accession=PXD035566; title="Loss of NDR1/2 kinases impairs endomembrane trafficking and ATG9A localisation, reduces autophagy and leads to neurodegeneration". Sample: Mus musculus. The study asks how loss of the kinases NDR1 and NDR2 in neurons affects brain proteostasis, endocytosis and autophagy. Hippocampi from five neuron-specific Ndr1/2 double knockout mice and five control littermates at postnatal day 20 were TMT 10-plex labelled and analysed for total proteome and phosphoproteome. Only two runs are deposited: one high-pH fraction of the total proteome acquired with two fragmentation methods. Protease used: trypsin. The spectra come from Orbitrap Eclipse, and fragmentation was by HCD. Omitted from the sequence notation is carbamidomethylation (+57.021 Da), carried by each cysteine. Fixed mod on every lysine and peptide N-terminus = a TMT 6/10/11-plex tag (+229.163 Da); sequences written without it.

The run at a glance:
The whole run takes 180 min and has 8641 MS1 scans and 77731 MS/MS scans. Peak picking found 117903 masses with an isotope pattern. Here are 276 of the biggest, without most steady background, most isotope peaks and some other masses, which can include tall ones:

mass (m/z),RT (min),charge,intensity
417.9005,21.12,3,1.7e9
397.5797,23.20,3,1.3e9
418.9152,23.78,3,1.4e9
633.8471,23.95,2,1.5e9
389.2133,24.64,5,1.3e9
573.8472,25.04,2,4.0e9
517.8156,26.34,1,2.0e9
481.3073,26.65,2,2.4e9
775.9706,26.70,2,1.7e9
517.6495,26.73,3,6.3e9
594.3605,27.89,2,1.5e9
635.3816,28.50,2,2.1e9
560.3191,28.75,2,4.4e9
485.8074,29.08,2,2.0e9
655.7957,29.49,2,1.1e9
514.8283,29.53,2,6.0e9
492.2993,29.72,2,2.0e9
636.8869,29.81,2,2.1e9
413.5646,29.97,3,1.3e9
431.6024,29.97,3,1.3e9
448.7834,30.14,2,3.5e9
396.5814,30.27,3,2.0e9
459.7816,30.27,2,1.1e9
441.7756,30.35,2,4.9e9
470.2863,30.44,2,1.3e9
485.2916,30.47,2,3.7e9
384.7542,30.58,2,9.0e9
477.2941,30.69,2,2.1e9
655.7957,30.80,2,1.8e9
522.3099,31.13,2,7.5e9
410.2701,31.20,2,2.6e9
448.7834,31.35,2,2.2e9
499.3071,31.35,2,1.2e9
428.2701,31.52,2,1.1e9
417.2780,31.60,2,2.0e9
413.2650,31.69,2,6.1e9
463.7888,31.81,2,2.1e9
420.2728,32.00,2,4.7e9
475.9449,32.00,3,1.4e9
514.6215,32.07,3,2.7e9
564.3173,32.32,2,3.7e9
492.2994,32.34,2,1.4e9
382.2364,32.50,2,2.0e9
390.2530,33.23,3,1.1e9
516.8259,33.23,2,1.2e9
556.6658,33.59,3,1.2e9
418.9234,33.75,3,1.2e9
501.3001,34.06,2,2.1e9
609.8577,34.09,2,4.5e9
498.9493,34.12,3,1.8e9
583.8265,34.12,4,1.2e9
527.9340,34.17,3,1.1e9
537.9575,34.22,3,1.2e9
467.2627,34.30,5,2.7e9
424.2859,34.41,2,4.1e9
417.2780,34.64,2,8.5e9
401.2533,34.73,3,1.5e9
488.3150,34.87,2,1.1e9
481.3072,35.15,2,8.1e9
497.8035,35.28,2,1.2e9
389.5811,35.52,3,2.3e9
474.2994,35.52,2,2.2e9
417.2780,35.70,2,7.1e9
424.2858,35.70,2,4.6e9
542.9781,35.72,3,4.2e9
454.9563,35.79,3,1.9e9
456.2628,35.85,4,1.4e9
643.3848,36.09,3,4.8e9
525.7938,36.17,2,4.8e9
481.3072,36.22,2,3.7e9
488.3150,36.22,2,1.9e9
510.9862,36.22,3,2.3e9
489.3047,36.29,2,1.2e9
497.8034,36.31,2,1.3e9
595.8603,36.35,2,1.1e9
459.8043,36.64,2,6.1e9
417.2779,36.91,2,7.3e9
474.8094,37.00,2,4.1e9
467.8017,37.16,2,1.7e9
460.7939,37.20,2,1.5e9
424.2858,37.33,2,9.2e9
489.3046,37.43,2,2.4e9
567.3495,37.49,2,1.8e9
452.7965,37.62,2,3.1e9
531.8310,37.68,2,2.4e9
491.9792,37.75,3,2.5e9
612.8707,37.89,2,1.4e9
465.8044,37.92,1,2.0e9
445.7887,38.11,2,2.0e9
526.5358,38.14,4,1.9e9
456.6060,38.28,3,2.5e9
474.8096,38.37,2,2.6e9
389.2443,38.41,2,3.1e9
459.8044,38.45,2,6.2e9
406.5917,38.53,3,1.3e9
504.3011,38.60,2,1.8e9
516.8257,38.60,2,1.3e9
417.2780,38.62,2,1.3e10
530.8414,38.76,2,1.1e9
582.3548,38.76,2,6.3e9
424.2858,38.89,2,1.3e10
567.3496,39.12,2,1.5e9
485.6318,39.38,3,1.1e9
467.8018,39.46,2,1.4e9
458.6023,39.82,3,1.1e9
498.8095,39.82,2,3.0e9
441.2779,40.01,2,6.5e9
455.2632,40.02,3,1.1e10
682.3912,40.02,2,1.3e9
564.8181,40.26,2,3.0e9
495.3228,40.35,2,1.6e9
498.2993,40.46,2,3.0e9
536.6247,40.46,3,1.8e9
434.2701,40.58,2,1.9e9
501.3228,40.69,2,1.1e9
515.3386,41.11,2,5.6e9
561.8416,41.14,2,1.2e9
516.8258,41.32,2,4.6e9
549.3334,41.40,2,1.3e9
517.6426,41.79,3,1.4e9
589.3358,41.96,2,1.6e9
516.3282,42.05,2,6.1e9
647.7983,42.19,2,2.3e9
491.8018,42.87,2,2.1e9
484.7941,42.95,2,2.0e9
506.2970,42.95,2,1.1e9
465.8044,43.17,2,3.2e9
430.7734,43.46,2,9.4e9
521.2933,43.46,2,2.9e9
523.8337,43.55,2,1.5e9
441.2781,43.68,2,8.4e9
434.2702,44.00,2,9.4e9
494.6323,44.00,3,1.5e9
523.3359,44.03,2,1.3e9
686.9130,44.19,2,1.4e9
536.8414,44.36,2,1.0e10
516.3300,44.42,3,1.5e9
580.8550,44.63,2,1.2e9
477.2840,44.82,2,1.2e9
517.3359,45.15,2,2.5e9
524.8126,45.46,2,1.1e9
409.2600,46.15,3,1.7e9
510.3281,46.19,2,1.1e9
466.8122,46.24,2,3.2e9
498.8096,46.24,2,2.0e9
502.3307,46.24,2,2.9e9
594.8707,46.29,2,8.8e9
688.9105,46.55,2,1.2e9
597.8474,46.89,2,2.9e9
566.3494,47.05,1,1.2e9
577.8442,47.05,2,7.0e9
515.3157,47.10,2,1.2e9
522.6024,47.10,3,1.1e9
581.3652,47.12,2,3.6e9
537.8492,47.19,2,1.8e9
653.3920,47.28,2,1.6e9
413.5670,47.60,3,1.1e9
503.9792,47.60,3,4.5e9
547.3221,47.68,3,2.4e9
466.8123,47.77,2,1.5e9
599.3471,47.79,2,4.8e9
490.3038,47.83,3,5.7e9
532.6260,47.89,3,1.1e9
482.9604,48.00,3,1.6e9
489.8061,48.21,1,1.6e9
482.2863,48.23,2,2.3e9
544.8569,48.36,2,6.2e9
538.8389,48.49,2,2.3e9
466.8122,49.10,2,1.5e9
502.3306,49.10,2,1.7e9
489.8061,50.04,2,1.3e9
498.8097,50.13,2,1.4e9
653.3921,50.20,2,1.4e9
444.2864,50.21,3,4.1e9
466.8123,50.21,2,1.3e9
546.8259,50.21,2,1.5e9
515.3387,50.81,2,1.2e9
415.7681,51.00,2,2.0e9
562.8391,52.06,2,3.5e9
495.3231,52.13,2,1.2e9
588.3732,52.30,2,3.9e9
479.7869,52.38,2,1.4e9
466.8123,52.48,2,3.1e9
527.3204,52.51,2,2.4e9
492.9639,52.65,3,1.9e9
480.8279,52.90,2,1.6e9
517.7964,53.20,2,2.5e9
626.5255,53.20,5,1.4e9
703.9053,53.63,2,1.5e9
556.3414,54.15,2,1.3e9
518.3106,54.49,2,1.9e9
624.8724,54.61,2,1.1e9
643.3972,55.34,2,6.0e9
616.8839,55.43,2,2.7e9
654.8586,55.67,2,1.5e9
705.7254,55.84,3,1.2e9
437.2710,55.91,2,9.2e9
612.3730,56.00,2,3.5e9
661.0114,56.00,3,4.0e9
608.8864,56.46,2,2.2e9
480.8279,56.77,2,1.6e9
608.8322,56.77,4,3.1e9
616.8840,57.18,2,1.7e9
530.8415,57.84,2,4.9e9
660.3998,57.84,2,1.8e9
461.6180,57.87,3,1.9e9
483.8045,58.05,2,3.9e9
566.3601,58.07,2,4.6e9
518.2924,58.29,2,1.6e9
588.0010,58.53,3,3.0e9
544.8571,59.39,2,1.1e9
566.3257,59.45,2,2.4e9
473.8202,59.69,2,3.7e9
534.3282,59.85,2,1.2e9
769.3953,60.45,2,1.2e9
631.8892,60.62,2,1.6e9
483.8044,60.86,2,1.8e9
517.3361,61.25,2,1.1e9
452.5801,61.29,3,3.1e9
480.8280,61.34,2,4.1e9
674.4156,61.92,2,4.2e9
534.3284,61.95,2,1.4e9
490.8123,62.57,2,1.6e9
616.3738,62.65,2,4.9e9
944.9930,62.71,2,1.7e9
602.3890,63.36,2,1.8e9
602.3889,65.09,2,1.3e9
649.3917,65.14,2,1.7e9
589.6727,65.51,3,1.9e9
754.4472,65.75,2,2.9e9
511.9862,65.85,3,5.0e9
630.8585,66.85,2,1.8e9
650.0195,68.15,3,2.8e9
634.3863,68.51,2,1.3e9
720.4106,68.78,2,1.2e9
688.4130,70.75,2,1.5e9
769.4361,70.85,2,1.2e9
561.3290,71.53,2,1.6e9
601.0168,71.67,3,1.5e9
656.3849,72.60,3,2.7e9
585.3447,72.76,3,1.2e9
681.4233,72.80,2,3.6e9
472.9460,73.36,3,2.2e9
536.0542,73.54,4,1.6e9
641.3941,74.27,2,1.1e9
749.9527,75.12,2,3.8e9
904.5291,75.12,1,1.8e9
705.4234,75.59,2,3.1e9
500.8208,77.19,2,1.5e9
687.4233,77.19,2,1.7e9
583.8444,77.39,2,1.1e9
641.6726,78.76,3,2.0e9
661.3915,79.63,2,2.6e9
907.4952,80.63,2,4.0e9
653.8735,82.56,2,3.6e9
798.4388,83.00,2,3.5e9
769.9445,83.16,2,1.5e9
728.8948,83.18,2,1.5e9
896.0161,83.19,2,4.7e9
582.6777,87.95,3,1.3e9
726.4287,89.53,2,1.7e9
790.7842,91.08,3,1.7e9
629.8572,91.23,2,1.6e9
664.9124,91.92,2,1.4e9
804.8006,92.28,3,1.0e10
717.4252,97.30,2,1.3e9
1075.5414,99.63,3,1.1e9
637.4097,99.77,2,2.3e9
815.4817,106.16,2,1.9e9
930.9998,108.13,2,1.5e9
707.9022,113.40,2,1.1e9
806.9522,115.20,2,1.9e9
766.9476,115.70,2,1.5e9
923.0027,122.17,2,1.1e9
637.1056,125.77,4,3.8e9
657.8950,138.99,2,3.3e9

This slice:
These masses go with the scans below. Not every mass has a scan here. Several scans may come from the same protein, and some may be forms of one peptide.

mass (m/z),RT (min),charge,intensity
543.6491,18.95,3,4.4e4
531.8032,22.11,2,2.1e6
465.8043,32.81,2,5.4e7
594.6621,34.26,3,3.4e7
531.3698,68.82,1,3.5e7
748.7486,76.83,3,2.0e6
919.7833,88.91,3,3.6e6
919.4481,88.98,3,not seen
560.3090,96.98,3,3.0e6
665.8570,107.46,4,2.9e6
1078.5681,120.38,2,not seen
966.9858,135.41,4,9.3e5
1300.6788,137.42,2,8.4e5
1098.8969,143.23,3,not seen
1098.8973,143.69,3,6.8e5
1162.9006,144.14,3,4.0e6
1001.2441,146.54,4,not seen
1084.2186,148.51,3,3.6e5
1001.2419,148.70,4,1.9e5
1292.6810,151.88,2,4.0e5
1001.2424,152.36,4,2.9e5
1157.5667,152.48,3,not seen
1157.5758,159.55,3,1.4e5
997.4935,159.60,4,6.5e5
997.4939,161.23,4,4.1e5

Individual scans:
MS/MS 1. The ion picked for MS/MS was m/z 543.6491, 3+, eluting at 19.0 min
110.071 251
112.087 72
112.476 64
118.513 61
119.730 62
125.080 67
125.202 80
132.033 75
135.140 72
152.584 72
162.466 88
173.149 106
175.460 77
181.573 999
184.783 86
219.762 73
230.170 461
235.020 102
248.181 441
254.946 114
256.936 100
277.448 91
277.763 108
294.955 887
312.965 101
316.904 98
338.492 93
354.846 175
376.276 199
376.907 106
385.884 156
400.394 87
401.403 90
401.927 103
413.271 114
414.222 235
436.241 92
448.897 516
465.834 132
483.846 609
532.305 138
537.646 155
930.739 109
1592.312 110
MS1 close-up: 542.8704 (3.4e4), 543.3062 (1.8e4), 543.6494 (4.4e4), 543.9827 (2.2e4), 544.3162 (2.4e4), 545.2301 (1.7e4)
Fragment annotation: -
Proposed peptide: unknown

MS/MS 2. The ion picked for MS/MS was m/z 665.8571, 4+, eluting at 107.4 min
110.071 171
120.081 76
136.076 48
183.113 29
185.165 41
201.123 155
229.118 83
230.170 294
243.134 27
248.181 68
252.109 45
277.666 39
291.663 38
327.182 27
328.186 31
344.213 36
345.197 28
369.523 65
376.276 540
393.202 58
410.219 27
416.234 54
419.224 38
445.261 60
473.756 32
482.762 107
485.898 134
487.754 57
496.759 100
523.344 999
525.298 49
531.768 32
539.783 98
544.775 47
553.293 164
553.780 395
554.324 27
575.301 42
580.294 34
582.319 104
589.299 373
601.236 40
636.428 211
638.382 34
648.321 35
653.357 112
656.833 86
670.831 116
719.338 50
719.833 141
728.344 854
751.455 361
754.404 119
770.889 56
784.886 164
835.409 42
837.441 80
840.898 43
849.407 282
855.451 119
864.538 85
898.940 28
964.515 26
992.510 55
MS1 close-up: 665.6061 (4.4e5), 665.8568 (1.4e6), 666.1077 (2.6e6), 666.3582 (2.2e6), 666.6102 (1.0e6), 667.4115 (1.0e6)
Fragment annotation: imm H (110.07), imm F (120.08), imm Y (136.08), internal DL-CO (201.12), internal DL (229.12), tag ion (230.17), internal LE (243.13), internal HN (252.11), b3++ (291.66), b4++ (327.18), internal VID (328.19), b1 (344.21), b8+++ (369.52), y1 (376.28), b9+++ (393.20), b6-H2O++ (419.22), b2 (445.26), b11+++ (485.90), b7-H2O++ (487.75), b7++ (496.76), y2 (523.34), b8-H2O++ (544.78), b8++ (553.78), a3 (554.32), b9-H2O++ (580.29), b3 (582.32), b9++ (589.30), y3 (636.43), b4 (653.36), b10++ (670.83), b11-H2O++ (719.34), b11-NH3++ (719.83), b11++ (728.34), y4 (751.46), b5 (754.40), b12++ (784.89), b6-H2O (837.44), b13-NH3++ (840.90), b13++ (849.41), b6 (855.45), y5 (864.54), b14++ (898.94), a7 (964.52), b7 (992.51)
Proposed peptide: NTHATTHNAYDLEVIDIFK, near certain
Source protein: Poly [ADP-ribose] polymerase 1 (Parp1, P11103)

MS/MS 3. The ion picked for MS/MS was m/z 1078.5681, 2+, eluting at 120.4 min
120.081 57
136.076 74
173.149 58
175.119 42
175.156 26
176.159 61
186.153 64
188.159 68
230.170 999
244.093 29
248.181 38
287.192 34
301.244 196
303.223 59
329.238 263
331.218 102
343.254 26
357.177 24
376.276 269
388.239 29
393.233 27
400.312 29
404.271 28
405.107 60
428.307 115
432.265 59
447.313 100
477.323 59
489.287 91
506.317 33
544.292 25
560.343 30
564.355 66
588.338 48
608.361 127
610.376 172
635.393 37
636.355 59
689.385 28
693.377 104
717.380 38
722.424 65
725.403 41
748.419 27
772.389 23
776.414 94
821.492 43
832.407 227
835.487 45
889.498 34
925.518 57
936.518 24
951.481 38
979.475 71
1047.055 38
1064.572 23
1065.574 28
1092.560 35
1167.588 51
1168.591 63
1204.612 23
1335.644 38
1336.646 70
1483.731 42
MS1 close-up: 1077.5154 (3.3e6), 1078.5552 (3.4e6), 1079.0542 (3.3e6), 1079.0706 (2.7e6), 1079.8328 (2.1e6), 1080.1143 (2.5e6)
Fragment annotation: imm F (120.08), tag ion (230.17), a1 (301.24), b1 (329.24), internal LQD (357.18), y1 (376.28), a2 (400.31), internal CED (405.11), b2 (428.31), y2 (477.32), a3 (560.34), y3 (564.36), b3 (588.34), y4 (635.39), a4 (689.39), b4 (717.38), y5 (722.42), y6 (821.49), b5 (832.41), y7 (936.52), a6 (951.48), b6 (979.48), y8 (1064.57), y8 iso1 (1065.57), b7 (1092.56), b9 (1335.64)
Proposed peptide: VVCEDFLQDVSASTK, near certain
Source protein: a variant or close relative of Poly [ADP-ribose] polymerase 1 (Parp1, P11103)
Likely co-fragmented peptide: TTGFGM(ox)IYDSLDYAK (2+), giving b2 (432.27), y2 (447.31), b3 (489.29), y3 (610.38), b4 (636.36), b5 (693.38), y4 (725.40), y6 (925.52)

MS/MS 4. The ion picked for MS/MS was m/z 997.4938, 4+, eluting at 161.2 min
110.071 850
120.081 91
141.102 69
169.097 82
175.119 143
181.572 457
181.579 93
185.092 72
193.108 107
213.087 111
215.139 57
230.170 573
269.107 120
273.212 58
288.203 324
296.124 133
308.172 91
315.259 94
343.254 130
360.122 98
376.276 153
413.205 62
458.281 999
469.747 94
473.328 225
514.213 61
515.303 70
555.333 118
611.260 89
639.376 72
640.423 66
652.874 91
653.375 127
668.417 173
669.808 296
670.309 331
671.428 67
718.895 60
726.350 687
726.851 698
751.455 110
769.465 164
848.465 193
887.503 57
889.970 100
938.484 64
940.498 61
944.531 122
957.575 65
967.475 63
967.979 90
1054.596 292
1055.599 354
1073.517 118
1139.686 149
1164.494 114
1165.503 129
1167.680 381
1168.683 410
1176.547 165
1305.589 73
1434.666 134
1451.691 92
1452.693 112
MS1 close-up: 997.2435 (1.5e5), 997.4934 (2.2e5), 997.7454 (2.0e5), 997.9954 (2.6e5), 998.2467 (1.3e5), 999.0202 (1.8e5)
Fragment annotation: imm H (110.07), imm F (120.08), internal PA-CO (141.10), internal PA (169.10), internal DP-CO (185.09), internal DP (213.09), internal LT (215.14), tag ion (230.17), y2 (288.20), internal GLH (308.17), a1 (315.26), b1 (343.25), b2 (458.28), y7++ (469.75), internal PATED (514.21), b3 (555.33), a4 (640.42), b10++ (652.87), b10++ iso1 (653.38), b4 (668.42), y12++ (726.35), y12++ iso1 (726.85), b5-H2O (751.46), b5 (769.47), y7 (938.48), b8 (1054.60), b8 iso1 (1055.60), a9 (1139.69), b9 (1167.68), b9 iso1 (1168.68), y12-NH3 (1434.67), y12 (1451.69), y12 iso1 (1452.69)
Proposed peptide: IDPLTLDGLHM(ox)LNDPDMVLADPATEDTFRMDRL selected as M+1, toss-up; or IDPLTLDGLHMLNDPDM(ox)VLADPATEDTFRMDRL selected as M+1, toss-up
Source protein: CREB-regulated transcription coactivator 1 (Crtc1, Q68ED7)

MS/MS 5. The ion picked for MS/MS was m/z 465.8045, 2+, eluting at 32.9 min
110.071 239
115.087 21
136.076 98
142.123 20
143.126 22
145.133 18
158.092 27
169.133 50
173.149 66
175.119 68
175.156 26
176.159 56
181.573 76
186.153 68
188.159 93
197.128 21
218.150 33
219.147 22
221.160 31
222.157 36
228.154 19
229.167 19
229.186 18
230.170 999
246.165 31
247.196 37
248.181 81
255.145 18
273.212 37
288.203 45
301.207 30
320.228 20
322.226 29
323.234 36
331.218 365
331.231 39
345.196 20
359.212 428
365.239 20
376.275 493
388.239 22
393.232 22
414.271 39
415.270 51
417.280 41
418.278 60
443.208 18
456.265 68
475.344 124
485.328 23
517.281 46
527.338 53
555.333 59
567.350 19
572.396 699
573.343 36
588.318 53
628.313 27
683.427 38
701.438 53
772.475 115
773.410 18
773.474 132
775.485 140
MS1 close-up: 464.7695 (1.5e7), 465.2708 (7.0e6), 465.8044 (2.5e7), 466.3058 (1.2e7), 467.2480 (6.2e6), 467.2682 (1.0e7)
Fragment annotation: -
Proposed peptide: unidentified

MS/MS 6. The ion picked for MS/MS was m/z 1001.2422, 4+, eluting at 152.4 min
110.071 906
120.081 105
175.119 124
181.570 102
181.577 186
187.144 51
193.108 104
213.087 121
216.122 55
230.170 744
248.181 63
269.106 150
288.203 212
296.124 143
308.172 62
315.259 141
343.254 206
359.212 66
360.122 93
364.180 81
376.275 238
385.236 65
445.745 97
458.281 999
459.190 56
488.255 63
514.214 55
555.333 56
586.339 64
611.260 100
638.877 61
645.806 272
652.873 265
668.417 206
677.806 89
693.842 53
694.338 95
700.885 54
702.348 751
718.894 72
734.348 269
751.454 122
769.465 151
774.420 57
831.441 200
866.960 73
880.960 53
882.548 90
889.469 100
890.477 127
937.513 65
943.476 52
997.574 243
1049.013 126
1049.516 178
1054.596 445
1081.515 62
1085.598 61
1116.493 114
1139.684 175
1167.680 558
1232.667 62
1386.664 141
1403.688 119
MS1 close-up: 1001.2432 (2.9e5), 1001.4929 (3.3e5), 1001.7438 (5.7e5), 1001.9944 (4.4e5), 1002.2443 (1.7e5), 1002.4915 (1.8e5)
Fragment annotation: imm H (110.07), imm F (120.08), internal DP (213.09), tag ion (230.17), internal HM (269.11), y2 (288.20), internal GLH (308.17), a1 (315.26), b1 (343.25), internal PDM(ox) (360.12), b2 (458.28), internal PDM(ox)V (459.19), internal PATED (514.21), b3 (555.33), b10++ (652.87), b4 (668.42), y12-CH4SO++ (702.35), y12++ (734.35), b5-H2O (751.45), b5 (769.47), b14-NH3++ (880.96), b6 (882.55), b14++ (889.47), y7-CH4SO (890.48), b7 (997.57), b8 (1054.60), a9 (1139.68), b9 (1167.68), y12-CH4SO (1403.69)
Proposed peptide: IDPLTLDGLHMLNDPDM(ox)VLADPATEDTFRM(ox)DRL, likely; or IDPLTLDGLHM(ox)LNDPDMVLADPATEDTFRM(ox)DRL, long shot
Source protein: CREB-regulated transcription coactivator 1 (Crtc1, Q68ED7)

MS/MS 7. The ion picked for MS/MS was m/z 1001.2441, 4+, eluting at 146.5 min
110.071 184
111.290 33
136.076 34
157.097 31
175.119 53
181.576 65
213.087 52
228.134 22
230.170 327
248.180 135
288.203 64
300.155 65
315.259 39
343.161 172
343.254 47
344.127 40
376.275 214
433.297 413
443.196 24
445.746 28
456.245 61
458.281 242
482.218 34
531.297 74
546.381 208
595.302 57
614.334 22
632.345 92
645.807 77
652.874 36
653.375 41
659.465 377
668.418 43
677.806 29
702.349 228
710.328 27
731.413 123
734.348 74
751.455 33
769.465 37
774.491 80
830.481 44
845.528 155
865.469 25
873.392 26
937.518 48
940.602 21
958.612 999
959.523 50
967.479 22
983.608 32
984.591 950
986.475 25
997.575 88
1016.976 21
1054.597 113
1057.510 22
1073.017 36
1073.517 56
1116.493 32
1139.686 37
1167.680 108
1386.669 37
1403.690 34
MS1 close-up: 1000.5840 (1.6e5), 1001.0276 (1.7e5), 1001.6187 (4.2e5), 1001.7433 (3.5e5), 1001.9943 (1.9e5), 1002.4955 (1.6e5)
Fragment annotation: imm H (110.07), tag ion (230.17), y2 (288.20), a1 (315.26), b1 (343.25), b2 (458.28), b10++ (652.87), b10++ iso1 (653.38), b4 (668.42), y12-CH4SO++ (702.35), y12++ (734.35), b5-H2O (751.46), b5 (769.47), b7 (997.58), b8 (1054.60), a9 (1139.69), b9 (1167.68), y12-CH4SO (1403.69)
Proposed peptide: IDPLTLDGLHM(ox)LNDPDMVLADPATEDTFRM(ox)DRL, toss-up; or IDPLTLDGLHMLNDPDM(ox)VLADPATEDTFRM(ox)DRL, toss-up
Source protein: CREB-regulated transcription coactivator 1 (Crtc1, Q68ED7)

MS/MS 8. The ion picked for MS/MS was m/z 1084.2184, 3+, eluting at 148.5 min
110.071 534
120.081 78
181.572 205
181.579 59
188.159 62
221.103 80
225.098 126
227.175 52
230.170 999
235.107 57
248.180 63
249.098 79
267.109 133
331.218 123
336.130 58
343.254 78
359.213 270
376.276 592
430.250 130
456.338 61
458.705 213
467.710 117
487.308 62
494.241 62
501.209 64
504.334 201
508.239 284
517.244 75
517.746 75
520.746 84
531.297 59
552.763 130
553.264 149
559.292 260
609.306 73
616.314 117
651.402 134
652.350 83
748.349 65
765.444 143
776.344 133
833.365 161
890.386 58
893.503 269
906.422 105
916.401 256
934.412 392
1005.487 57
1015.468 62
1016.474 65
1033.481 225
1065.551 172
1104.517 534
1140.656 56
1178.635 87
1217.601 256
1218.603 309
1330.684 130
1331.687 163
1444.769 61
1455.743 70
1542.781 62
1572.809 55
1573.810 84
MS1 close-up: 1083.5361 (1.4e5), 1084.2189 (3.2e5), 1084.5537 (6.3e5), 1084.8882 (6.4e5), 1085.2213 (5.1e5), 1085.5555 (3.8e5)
Fragment annotation: imm H (110.07), imm F (120.08), internal HS (225.10), internal LL (227.18), tag ion (230.17), internal SF (235.11), internal EH-H2O (249.10), internal EH (267.11), a1 (331.22), b1 (359.21), y1 (376.28), b2 (430.25), y2-NH3 (487.31), internal EHSF (501.21), y2 (504.33), a3 (531.30), b3 (559.29), b4 (616.31), y3 (651.40), a5 (748.35), y4 (765.44), b5 (776.34), b6 (833.37), y6 (893.50), a7 (906.42), b7-H2O (916.40), b7 (934.41), a8 (1005.49), b8-H2O (1015.47), b8-H2O iso1 (1016.47), b8 (1033.48), y8 (1065.55), b9 (1104.52), y9 (1178.64), b10 (1217.60), b10 iso1 (1218.60), b11 (1330.68), b11 iso1 (1331.69), b13 (1572.81), b13 iso1 (1573.81)
Proposed peptide: EAEGCGTVALLLEHSFELGDGANFQK, near certain
Source protein: ER membrane protein complex subunit 10 (Emc10, Q3TAS6)

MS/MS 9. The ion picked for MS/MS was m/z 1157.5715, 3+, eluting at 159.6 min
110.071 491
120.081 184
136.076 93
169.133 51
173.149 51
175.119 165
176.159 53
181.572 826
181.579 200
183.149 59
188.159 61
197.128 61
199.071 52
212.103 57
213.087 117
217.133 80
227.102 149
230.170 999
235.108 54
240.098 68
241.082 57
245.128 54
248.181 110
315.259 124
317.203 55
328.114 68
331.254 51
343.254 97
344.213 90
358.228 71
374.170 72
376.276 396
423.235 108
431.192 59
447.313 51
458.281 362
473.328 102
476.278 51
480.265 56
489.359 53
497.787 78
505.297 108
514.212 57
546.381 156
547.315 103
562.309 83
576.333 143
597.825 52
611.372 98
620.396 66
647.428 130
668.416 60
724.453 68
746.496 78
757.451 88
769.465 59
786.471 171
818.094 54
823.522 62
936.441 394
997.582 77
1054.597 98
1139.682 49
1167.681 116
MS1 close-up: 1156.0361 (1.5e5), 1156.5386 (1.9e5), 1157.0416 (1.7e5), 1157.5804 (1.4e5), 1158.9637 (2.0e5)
Fragment annotation: imm H (110.07), imm F (120.08), y1 (175.12), tag ion (230.17), a1 (315.26), internal DPD (328.11), b1 (343.25), y3 (423.24), b2 (458.28), internal PATED (514.21), b4 (668.42), b5 (769.47), y8 (936.44), b7 (997.58), b8 (1054.60), a9 (1139.68), b9 (1167.68)
Proposed peptide: IDPLTLDGLHM(ox)LNDPDMVLADPATEDTFR, toss-up; or IDPLTLDGLHMLNDPDM(ox)VLADPATEDTFR, long shot
Source protein: CREB-regulated transcription coactivator 1 (Crtc1, Q68ED7)

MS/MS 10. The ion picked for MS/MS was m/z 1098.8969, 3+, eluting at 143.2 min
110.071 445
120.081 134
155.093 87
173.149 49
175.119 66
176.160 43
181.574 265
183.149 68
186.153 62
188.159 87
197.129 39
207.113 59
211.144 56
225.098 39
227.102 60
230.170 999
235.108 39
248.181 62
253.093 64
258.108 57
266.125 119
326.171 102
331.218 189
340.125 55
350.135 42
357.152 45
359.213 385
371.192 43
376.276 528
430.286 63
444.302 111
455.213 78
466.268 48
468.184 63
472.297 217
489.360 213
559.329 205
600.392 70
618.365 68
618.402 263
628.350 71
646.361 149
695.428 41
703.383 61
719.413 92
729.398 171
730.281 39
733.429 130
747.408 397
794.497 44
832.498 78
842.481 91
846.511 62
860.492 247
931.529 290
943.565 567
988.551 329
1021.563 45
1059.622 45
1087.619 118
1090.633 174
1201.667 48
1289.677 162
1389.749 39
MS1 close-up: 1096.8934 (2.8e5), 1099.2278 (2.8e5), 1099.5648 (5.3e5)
Fragment annotation: imm H (110.07), imm F (120.08), internal PL-CO (183.15), internal SF-CO (207.11), internal PL (211.14), internal DH-CO (225.10), tag ion (230.17), internal SF (235.11), internal DH (253.09), internal HQ (266.13), internal PLD (326.17), a1 (331.22), internal SDH (340.13), internal SFD (350.14), b1 (359.21), y1 (376.28), a2 (444.30), internal PLDE (455.21), internal SDHQ (468.18), b2 (472.30), y2 (489.36), b3 (559.33), y3-H2O (600.39), a4 (618.37), y3 (618.40), b4-H2O (628.35), b4 (646.36), a5 (719.41), b5-H2O (729.40), y4 (733.43), b5 (747.41), a6 (832.50), b6-H2O (842.48), y5 (846.51), b6 (860.49), b7 (931.53), y6 (943.57), b8 (988.55), a9 (1059.62), b9 (1087.62), y7 (1090.63), y8-NH3 (1201.67), b11 (1289.68)
Proposed peptide: ELSSTLAGVSDVSFDSDHQFPLDELK, near certain
Source protein: CREB-regulated transcription coactivator 1 (Crtc1, Q68ED7)

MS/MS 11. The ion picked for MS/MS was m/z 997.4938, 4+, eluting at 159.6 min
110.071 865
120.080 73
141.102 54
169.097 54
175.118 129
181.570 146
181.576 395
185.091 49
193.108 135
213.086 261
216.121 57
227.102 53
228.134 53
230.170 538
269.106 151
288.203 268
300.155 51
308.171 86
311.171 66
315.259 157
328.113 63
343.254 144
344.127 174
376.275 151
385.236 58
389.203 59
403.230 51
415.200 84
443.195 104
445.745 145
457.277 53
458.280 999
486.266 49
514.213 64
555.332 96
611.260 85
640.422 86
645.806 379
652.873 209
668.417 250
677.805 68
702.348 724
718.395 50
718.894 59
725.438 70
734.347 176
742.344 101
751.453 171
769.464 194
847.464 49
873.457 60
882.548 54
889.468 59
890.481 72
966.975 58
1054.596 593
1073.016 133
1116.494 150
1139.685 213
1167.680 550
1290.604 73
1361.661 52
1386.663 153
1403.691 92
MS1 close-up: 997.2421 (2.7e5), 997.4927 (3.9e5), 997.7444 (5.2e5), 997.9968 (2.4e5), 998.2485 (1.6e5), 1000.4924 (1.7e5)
Fragment annotation: imm H (110.07), imm F (120.08), internal PA-CO (141.10), internal PA (169.10), internal DP-CO (185.09), internal DP (213.09), internal LN (228.13), tag ion (230.17), internal HM (269.11), y2 (288.20), internal LAD (300.16), internal GLH (308.17), a1 (315.26), internal DPD (328.11), b1 (343.25), internal PDM (344.13), y3 (403.23), internal PDMV (443.20), b2 (458.28), y4-CH4SO (486.27), internal PATED (514.21), b3 (555.33), a4 (640.42), b10++ (652.87), b4 (668.42), y12-CH4SO++ (702.35), b11++ (718.40), b11++ iso1 (718.89), y12++ (734.35), b5-H2O (751.45), b5 (769.46), b6 (882.55), b14++ (889.47), y7-CH4SO (890.48), b8 (1054.60), a9 (1139.69), b9 (1167.68), y12-CH4SO (1403.69)
Proposed peptide: IDPLTLDGLHMLNDPDMVLADPATEDTFRM(ox)DRL selected as M+1, very likely
Source protein: CREB-regulated transcription coactivator 1 (Crtc1, Q68ED7)

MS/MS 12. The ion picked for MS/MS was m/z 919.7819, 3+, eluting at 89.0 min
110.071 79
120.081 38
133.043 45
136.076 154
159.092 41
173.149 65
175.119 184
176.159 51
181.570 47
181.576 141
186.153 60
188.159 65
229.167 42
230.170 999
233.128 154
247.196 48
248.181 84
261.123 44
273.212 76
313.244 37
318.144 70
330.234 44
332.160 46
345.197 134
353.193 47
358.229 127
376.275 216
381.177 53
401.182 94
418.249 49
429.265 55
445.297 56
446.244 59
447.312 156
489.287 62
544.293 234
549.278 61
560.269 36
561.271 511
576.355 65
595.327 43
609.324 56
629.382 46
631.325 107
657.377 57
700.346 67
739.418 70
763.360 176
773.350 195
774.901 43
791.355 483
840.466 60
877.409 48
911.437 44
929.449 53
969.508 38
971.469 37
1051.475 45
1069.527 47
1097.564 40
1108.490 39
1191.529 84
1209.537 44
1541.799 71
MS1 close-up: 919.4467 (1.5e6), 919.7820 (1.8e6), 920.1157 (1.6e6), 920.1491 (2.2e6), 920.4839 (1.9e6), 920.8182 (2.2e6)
Fragment annotation: imm C(cam) (133.04), imm Y (136.08), imm W (159.09), y1 (175.12), tag ion (230.17), internal PYG (318.14), a1 (330.23), y5++ (353.19), b1 (358.23), internal PPAD (381.18), b2 (429.27), b3 (544.29), b4 (631.33), a5 (763.36), b5-H2O (773.35), b5 (791.36), y8-NH3 (971.47), b7 (1051.48), b8 (1108.49), b9-H2O (1191.53), b9 (1209.54)
Proposed peptide: QADSCPYGTVYLSPPADTSWRR selected as M+1, very likely
Source protein: CREB-regulated transcription coactivator 1 (Crtc1, Q68ED7)

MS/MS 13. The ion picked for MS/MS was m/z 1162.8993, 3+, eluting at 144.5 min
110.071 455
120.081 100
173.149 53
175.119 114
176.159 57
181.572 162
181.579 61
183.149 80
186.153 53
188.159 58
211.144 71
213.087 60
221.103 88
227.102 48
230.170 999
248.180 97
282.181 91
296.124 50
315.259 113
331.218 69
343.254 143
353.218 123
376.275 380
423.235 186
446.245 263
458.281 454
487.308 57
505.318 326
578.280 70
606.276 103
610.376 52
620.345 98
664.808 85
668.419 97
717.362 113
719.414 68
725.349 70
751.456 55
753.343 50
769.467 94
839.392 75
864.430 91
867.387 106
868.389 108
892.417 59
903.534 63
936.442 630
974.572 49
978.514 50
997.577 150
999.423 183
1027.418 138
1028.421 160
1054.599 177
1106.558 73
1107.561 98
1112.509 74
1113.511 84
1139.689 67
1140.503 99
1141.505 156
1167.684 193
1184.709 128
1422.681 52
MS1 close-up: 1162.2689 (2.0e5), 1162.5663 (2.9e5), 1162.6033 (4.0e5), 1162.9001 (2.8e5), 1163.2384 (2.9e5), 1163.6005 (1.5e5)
Fragment annotation: imm H (110.07), imm F (120.08), y1 (175.12), tag ion (230.17), a1 (315.26), b1 (343.25), y3 (423.24), b2 (458.28), b4 (668.42), b5-H2O (751.46), b5 (769.47), y7 (839.39), y8 (936.44), b7 (997.58), b8 (1054.60), a9 (1139.69), b9 (1167.68)
Proposed peptide: IDPLTLDGLHM(ox)LNDPDM(ox)VLADPATEDTFR, very likely
Source protein: CREB-regulated transcription coactivator 1 (Crtc1, Q68ED7)

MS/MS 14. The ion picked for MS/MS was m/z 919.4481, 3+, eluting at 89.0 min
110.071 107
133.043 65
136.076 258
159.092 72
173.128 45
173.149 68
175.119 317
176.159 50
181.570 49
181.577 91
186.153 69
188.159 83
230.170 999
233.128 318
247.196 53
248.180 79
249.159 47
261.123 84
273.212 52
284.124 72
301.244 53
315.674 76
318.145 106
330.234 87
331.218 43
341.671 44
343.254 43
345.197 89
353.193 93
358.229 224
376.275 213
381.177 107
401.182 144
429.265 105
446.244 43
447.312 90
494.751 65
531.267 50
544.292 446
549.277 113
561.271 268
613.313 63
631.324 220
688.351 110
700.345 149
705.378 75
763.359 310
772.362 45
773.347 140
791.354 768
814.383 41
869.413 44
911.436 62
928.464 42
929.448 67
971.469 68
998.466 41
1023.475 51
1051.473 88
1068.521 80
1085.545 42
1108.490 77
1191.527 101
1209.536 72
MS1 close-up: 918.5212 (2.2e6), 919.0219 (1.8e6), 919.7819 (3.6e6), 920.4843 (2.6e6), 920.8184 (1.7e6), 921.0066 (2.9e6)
Fragment annotation: imm C(cam) (133.04), imm Y (136.08), imm W (159.09), y1 (175.12), tag ion (230.17), internal PY-CO (233.13), internal PY (261.12), internal PAD (284.12), internal PYG (318.15), a1 (330.23), y2 (331.22), y5++ (353.19), b1 (358.23), internal PPAD (381.18), b2 (429.27), y8++ (494.75), internal TSWR (531.27), b3 (544.29), b4-H2O (613.31), b4 (631.32), y5-NH3 (688.35), y5 (705.38), a5 (763.36), b5-H2O (773.35), b5 (791.35), y8-NH3 (971.47), a7 (1023.48), b7 (1051.47), y9-NH3 (1068.52), y9 (1085.55), b8 (1108.49), b9-H2O (1191.53), b9 (1209.54)
Proposed peptide: QADSCPYGTVYLSPPADTSWRR, near certain
Source protein: CREB-regulated transcription coactivator 1 (Crtc1, Q68ED7)

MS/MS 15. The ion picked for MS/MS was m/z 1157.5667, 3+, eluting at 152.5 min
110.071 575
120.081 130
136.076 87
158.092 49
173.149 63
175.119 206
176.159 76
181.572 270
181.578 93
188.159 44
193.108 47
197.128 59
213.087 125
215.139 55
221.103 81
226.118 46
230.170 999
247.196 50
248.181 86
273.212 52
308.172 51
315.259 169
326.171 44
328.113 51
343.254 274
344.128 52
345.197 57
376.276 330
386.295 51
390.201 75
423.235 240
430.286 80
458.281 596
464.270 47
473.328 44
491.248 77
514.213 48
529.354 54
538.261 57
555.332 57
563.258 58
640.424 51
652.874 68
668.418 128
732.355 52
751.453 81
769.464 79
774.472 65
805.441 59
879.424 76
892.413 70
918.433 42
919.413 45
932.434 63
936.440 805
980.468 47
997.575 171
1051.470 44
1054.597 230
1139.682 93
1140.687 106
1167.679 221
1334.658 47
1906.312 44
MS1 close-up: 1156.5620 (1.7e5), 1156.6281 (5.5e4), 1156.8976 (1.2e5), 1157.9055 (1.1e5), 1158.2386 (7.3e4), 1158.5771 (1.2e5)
Against scan 13, this peptide measures about 16.00 Da lighter. The peaks in common include that scan's b4, b5, b7, b8, b9, y1, y3 and y8.
Fragment annotation: imm H (110.07), imm F (120.08), y1-NH3 (158.09), y1 (175.12), internal LT-H2O (197.13), internal DP (213.09), internal LT (215.14), tag ion (230.17), internal GLH (308.17), a1 (315.26), internal DPL (326.17), internal DPD (328.11), b1 (343.25), internal PDM (344.13), y3 (423.24), a2 (430.29), b2 (458.28), internal PATED (514.21), y4 (538.26), b3 (555.33), a4 (640.42), b10++ (652.87), b4 (668.42), b5-H2O (751.45), b5 (769.46), y8-H2O (918.43), y8-NH3 (919.41), y8 (936.44), b7 (997.58), y9 (1051.47), b8 (1054.60), a9 (1139.68), a9 iso1 (1140.69), b9 (1167.68), y12 (1334.66)
Proposed peptide: IDPLTLDGLHM(ox)LNDPDMVLADPATEDTFR, toss-up; or IDPLTLDGLHMLNDPDM(ox)VLADPATEDTFR, toss-up
Source protein: CREB-regulated transcription coactivator 1 (Crtc1, Q68ED7)

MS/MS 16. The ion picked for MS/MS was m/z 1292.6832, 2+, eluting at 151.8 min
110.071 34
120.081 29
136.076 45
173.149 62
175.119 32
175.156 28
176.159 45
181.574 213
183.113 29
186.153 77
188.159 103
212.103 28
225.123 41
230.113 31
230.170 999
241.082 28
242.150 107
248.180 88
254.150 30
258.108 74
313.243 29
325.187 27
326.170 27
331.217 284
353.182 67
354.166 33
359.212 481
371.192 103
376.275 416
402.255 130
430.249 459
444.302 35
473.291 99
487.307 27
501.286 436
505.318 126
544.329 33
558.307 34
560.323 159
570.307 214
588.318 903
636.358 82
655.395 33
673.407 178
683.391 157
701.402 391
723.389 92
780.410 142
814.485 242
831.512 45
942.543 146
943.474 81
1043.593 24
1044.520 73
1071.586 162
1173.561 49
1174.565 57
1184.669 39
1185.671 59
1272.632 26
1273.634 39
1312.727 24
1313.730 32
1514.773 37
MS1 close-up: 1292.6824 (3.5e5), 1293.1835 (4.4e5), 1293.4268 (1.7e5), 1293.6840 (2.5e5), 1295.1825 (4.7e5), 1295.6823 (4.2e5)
Fragment annotation: imm Y (136.08), internal AAS-H2O (212.10), internal AAS (230.11), tag ion (230.17), internal LQ (242.15), internal QE (258.11), a1 (331.22), internal LQE-H2O (353.18), b1 (359.21), internal LQE (371.19), y1 (376.28), a2 (402.26), b2 (430.25), a3 (473.29), y2-H2O (487.31), b3 (501.29), y2 (505.32), a4 (560.32), b4-H2O (570.31), b4 (588.32), y3 (636.36), a5 (673.41), b5-H2O (683.39), b5 (701.40), y4 (723.39), y5 (780.41), b6 (814.49), b7 (942.54), y6 (943.47), a8 (1043.59), y7 (1044.52), b8 (1071.59), y8 (1173.56), y8 iso1 (1174.57), b9 (1184.67), y9 (1272.63), y9 iso1 (1273.63), b10 (1312.73), b10 iso1 (1313.73)
Proposed peptide: EAASILQELQVETYGSMEK, near certain
Source protein: 26S proteasome non-ATPase regulatory subunit 12 (Psmd12, Q9D8W5)

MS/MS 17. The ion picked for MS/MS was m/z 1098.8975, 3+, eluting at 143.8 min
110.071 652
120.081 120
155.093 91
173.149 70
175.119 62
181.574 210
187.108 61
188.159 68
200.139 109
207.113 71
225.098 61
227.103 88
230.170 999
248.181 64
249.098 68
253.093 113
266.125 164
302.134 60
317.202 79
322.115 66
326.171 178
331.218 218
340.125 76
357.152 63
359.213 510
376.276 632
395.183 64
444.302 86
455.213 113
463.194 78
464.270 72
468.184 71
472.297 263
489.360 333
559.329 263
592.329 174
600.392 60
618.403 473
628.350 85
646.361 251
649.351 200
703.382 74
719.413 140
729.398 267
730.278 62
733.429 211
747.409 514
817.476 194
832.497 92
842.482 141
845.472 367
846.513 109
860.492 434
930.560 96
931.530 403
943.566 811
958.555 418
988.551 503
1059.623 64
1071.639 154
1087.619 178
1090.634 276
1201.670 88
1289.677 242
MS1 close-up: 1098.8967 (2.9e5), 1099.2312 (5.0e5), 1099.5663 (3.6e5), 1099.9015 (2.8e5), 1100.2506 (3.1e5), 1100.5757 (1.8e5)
Same precursor as scan 10. The peaks in common include that scan's b11, y1, y2, y3, y4, y5, y6 and y7.
Fragment annotation: imm H (110.07), imm F (120.08), internal VS (187.11), internal DH-CO (225.10), tag ion (230.17), internal DH (253.09), internal HQ (266.13), internal VSD (302.13), internal SDH-H2O (322.12), internal PLD (326.17), a1 (331.22), internal SDH (340.13), b1 (359.21), y1 (376.28), a2 (444.30), internal PLDE (455.21), internal SDHQ (468.18), b2 (472.30), y2 (489.36), b3 (559.33), y3-H2O (600.39), y3 (618.40), b4-H2O (628.35), b4 (646.36), a5 (719.41), b5-H2O (729.40), y4 (733.43), b5 (747.41), a6 (832.50), b6-H2O (842.48), y5 (846.51), b6 (860.49), b7 (931.53), y6 (943.57), b8 (988.55), a9 (1059.62), b9 (1087.62), y7 (1090.63), y8-NH3 (1201.67), b11 (1289.68)
Proposed peptide: ELSSTLAGVSDVSFDSDHQFPLDELK, near certain
Source protein: CREB-regulated transcription coactivator 1 (Crtc1, Q68ED7)

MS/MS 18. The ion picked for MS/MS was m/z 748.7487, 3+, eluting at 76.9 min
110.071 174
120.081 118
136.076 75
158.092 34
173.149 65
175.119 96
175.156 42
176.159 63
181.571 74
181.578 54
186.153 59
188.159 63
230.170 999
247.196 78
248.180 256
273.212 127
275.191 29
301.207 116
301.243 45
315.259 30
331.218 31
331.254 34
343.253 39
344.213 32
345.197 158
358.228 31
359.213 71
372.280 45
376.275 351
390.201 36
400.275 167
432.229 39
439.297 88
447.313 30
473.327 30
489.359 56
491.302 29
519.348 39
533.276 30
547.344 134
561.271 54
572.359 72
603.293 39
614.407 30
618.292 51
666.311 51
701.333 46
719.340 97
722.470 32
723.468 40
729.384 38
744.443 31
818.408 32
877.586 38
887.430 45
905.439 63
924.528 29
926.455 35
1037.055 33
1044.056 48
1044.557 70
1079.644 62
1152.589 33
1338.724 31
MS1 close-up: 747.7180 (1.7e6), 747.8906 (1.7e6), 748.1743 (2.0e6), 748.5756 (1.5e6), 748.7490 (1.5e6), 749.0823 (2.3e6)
Fragment annotation: imm F (120.08), tag ion (230.17), b1 (345.20), y1 (376.28), b2 (432.23), y4++ (439.30), a3 (533.28), b3 (561.27), b4 (618.29), b5-H2O (701.33), b5 (719.34), b6 (818.41), y4 (877.59), b7-H2O (887.43), b7 (905.44), y6 (1079.64)
Proposed peptide: DSEGTVSFLSDSGKK, near certain
Source protein: cGMP-specific 3',5'-cyclic phosphodiesterase (Pde5a, Q8CG03)

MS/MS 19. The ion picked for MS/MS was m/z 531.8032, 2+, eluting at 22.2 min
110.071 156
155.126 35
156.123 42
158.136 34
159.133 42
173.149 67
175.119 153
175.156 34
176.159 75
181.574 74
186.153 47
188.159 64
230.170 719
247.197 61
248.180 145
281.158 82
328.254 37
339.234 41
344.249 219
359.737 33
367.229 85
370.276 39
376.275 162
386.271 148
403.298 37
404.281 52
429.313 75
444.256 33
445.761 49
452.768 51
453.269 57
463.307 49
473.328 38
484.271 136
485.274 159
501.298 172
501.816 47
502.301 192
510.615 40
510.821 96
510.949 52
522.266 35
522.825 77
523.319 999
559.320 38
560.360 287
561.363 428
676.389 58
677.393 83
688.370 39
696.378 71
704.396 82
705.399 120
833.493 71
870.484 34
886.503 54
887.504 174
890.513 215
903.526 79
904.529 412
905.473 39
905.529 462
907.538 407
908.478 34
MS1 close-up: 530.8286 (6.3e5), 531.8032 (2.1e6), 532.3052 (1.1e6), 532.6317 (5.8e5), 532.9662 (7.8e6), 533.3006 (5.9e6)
Fragment annotation: imm H (110.07), y1 (175.12), tag ion (230.17), a1 (339.23), b1 (367.23), y4-NH3 (485.27), y4 (502.30), y5 (559.32), y6 (696.38), b6-H2O (870.48)
Proposed peptide: HHGLVDR, very likely
Source protein: CREB-regulated transcription coactivator 1 (Crtc1, Q68ED7)

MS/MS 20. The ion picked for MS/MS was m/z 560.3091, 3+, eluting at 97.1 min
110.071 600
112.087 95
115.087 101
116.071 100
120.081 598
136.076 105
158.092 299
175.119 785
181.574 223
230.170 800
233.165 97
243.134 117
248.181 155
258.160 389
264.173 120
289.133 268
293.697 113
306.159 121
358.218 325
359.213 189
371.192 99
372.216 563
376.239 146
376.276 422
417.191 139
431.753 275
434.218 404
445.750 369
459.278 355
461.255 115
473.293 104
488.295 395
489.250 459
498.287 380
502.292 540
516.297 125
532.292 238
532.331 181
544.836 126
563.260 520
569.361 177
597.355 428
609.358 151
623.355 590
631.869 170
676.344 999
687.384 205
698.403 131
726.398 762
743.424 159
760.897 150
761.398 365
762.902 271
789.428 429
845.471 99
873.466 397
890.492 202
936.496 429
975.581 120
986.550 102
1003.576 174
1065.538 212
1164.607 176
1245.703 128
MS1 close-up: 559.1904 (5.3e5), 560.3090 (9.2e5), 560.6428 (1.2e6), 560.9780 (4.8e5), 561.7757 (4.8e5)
Fragment annotation: imm R-NH3 (112.09), imm F (120.08), y1-NH3 (158.09), y1 (175.12), tag ion (230.17), internal LE (243.13), b2++ (258.16), y2-NH3 (289.13), y2 (306.16), b1 (359.21), internal LEQ (371.19), b4++ (372.22), y3-NH3 (417.19), y3 (434.22), b5++ (445.75), b2-NH3 (498.29), b6++ (502.29), y4 (563.26), b3-NH3 (597.36), b8++ (623.36), y5 (676.34), b9++ (687.38), b4-NH3 (726.40), b4 (743.42), y6 (789.43), b5-NH3 (873.47), b5 (890.49), y7 (936.50), a6 (975.58), b6-NH3 (986.55), b6 (1003.58), y8 (1065.54), y9 (1164.61), b8 (1245.70)
Proposed peptide: ERVEFILEQMR, near certain
Source protein: 26S proteasome non-ATPase regulatory subunit 12 (Psmd12, Q9D8W5)

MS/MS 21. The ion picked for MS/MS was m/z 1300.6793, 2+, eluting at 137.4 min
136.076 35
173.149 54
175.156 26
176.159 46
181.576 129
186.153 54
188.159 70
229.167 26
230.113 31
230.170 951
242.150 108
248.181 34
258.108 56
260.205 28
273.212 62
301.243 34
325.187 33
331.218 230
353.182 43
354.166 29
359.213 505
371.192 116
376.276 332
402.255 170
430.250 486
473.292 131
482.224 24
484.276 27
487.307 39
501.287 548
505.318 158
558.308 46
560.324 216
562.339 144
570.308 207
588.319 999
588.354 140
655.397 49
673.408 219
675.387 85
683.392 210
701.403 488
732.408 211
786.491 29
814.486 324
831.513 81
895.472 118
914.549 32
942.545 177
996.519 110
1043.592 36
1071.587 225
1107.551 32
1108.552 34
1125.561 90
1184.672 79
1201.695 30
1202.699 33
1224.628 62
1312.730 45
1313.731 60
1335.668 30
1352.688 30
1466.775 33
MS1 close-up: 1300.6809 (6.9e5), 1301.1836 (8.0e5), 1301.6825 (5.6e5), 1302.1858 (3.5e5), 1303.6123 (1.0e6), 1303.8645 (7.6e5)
Against scan 16, this peptide measures about 15.99 Da heavier. The peaks in common include that scan's b5, b6, b7, b8, b9, b10, y1 and y2.
Fragment annotation: imm Y (136.08), internal AAS (230.11), tag ion (230.17), internal LQ (242.15), internal QE (258.11), a1 (331.22), internal LQE-H2O (353.18), b1 (359.21), internal LQE (371.19), y1 (376.28), a2 (402.26), b2 (430.25), a3 (473.29), internal ILQE (484.28), y2-H2O (487.31), b3 (501.29), y2 (505.32), a4 (560.32), b4-H2O (570.31), b4 (588.32), y3-CH4SO (588.35), a5 (673.41), y4-CH4SO (675.39), b5-H2O (683.39), b5 (701.40), y5-CH4SO (732.41), a6 (786.49), b6 (814.49), y6-CH4SO (895.47), a7 (914.55), b7 (942.55), y7-CH4SO (996.52), a8 (1043.59), b8 (1071.59), y8-CH4SO (1125.56), b9 (1184.67), y9-CH4SO (1224.63), b10 (1312.73), b10 iso1 (1313.73), y10-CH4SO (1352.69)
Proposed peptide: EAASILQELQVETYGSM(ox)EK, near certain
Source protein: 26S proteasome non-ATPase regulatory subunit 12 (Psmd12, Q9D8W5)

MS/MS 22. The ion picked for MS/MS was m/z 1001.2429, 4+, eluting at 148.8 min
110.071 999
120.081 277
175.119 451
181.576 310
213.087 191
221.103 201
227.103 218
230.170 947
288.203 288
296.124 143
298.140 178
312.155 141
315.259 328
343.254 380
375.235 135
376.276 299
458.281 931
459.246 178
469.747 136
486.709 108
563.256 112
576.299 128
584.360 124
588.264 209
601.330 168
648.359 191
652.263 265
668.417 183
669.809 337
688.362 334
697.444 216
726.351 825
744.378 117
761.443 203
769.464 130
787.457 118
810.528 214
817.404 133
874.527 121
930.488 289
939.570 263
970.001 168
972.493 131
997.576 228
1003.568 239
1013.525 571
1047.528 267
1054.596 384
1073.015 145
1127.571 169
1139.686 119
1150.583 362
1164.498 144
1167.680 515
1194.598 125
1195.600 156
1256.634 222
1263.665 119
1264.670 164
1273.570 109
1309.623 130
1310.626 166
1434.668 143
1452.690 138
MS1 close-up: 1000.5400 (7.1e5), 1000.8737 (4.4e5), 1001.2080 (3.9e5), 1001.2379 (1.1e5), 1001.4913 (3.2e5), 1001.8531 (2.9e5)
Relative to scan 13, the neutral mass is about 515.27 Da heavier. Recurring here: scan 13's b1, b2, b4, b5, b7, b8 and b9.
Fragment annotation: imm H (110.07), imm F (120.08), tag ion (230.17), y2 (288.20), a1 (315.26), b1 (343.25), b2 (458.28), y7++ (469.75), b4 (668.42), y12++ (726.35), b5 (769.46), b7 (997.58), b8 (1054.60), a9 (1139.69), b9 (1167.68), y12-NH3 (1434.67)
Proposed peptide: IDPLTLDGLHM(ox)LNDPDM(ox)VLADPATEDTFRMDRL, very likely
Source protein: CREB-regulated transcription coactivator 1 (Crtc1, Q68ED7)

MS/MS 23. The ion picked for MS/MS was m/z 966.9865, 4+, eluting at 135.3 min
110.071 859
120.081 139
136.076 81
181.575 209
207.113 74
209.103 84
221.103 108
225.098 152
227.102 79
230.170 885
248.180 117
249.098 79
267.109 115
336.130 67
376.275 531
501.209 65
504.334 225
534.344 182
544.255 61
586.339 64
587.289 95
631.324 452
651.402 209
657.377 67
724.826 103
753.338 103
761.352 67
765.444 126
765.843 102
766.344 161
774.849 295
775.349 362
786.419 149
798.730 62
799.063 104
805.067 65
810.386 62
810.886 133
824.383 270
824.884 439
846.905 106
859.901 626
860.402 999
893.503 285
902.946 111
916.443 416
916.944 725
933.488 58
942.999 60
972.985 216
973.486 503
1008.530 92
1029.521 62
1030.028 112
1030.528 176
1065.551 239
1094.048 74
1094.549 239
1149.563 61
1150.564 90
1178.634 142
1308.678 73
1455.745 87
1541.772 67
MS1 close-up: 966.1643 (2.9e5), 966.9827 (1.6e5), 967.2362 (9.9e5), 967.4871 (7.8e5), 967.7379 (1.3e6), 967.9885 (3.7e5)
Compared with scan 8, this peptide measures about 614.28 Da heavier. Shared peaks include that scan's y1, y2, y3, y4, y6, y8 and y9. Shifted by that mass: that scan's b1 to 973.49 (b8 here).
Fragment annotation: imm H (110.07), imm F (120.08), internal HS (225.10), tag ion (230.17), internal EH-H2O (249.10), internal EH (267.11), y1 (376.28), internal EHSF (501.21), y2 (504.33), b10++ (587.29), b5 (631.32), y3 (651.40), y4 (765.44), b14-H2O++ (765.84), b14-H2O++ iso1 (766.34), b14++ (774.85), b14++ iso1 (775.35), b15++ (824.38), b15++ iso1 (824.88), b16++ (859.90), b16++ iso1 (860.40), y6 (893.50), b17++ (916.44), b17++ iso1 (916.94), b18++ (972.99), b8 (973.49), y7 (1008.53), b19++ (1029.52), b19++ iso1 (1030.03), b19++ iso2 (1030.53), y8 (1065.55), b20++ (1094.05), y9 (1178.63), y12 (1541.77)
Proposed peptide: GTGADGREAEGCGTVALLLEHSFELGDGANFQK, near certain
Source protein: ER membrane protein complex subunit 10 (Emc10, Q3TAS6)

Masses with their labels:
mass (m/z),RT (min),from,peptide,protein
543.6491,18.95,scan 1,unassigned,-
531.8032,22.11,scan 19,HHGLVDR,Crtc1
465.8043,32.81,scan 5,unassigned,-
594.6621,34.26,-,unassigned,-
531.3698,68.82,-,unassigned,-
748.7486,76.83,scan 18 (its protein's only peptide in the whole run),DSEGTVSFLSDSGKK,Pde5a (rests on one peptide)
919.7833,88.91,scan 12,QADSCPYGTVYLSPPADTSWRR selected as M+1,Crtc1
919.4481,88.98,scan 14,QADSCPYGTVYLSPPADTSWRR,Crtc1
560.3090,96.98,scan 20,ERVEFILEQMR,Psmd12
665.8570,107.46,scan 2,NTHATTHNAYDLEVIDIFK,Parp1
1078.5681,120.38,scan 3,VVCEDFLQDVSASTK,a variant or close relative of Parp1
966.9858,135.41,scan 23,GTGADGREAEGCGTVALLLEHSFELGDGANFQK,Emc10
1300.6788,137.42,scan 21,EAASILQELQVETYGSM(ox)EK,Psmd12
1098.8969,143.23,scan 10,ELSSTLAGVSDVSFDSDHQFPLDELK,Crtc1
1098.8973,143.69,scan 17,ELSSTLAGVSDVSFDSDHQFPLDELK,Crtc1
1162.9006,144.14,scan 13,IDPLTLDGLHM(ox)LNDPDM(ox)VLADPATEDTFR,Crtc1
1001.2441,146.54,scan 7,IDPLTLDGLHM(ox)LNDPDMVLADPATEDTFRM(ox)DRL (site uncertain),Crtc1
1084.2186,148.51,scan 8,EAEGCGTVALLLEHSFELGDGANFQK,Emc10
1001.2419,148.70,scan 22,IDPLTLDGLHM(ox)LNDPDM(ox)VLADPATEDTFRMDRL,Crtc1
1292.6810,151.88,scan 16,EAASILQELQVETYGSMEK,Psmd12
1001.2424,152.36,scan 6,IDPLTLDGLHMLNDPDM(ox)VLADPATEDTFRM(ox)DRL (site uncertain),Crtc1
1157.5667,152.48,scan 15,IDPLTLDGLHM(ox)LNDPDMVLADPATEDTFR (site uncertain),Crtc1
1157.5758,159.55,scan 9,IDPLTLDGLHM(ox)LNDPDMVLADPATEDTFR (site uncertain),Crtc1
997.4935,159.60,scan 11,IDPLTLDGLHMLNDPDMVLADPATEDTFRM(ox)DRL selected as M+1,Crtc1
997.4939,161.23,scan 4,IDPLTLDGLHM(ox)LNDPDMVLADPATEDTFRMDRL selected as M+1 (site uncertain),Crtc1

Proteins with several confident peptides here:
- Scans 2 and 3: 2 peptides of Poly [ADP-ribose] polymerase 1 (Parp1, P11103) or of its close relatives.
- Scans 4, 6, 7, 9, 10, 11, 12, 13, 14, 15, 17, 19 and 22: 5 peptides of CREB-regulated transcription coactivator 1 (Crtc1, Q68ED7). These scans cover residues 97-103, 127-148 and 572-630 of its 630 residues.
- Scans 8 and 23: 2 peptides of ER membrane protein complex subunit 10 (Emc10, Q3TAS6). These scans cover residues 38-70 of its 258 residues.
- Scans 16, 20 and 21: 2 peptides of 26S proteasome non-ATPase regulatory subunit 12 (Psmd12, Q9D8W5). These scans cover residues 161-179 and 181-191 of its 456 residues.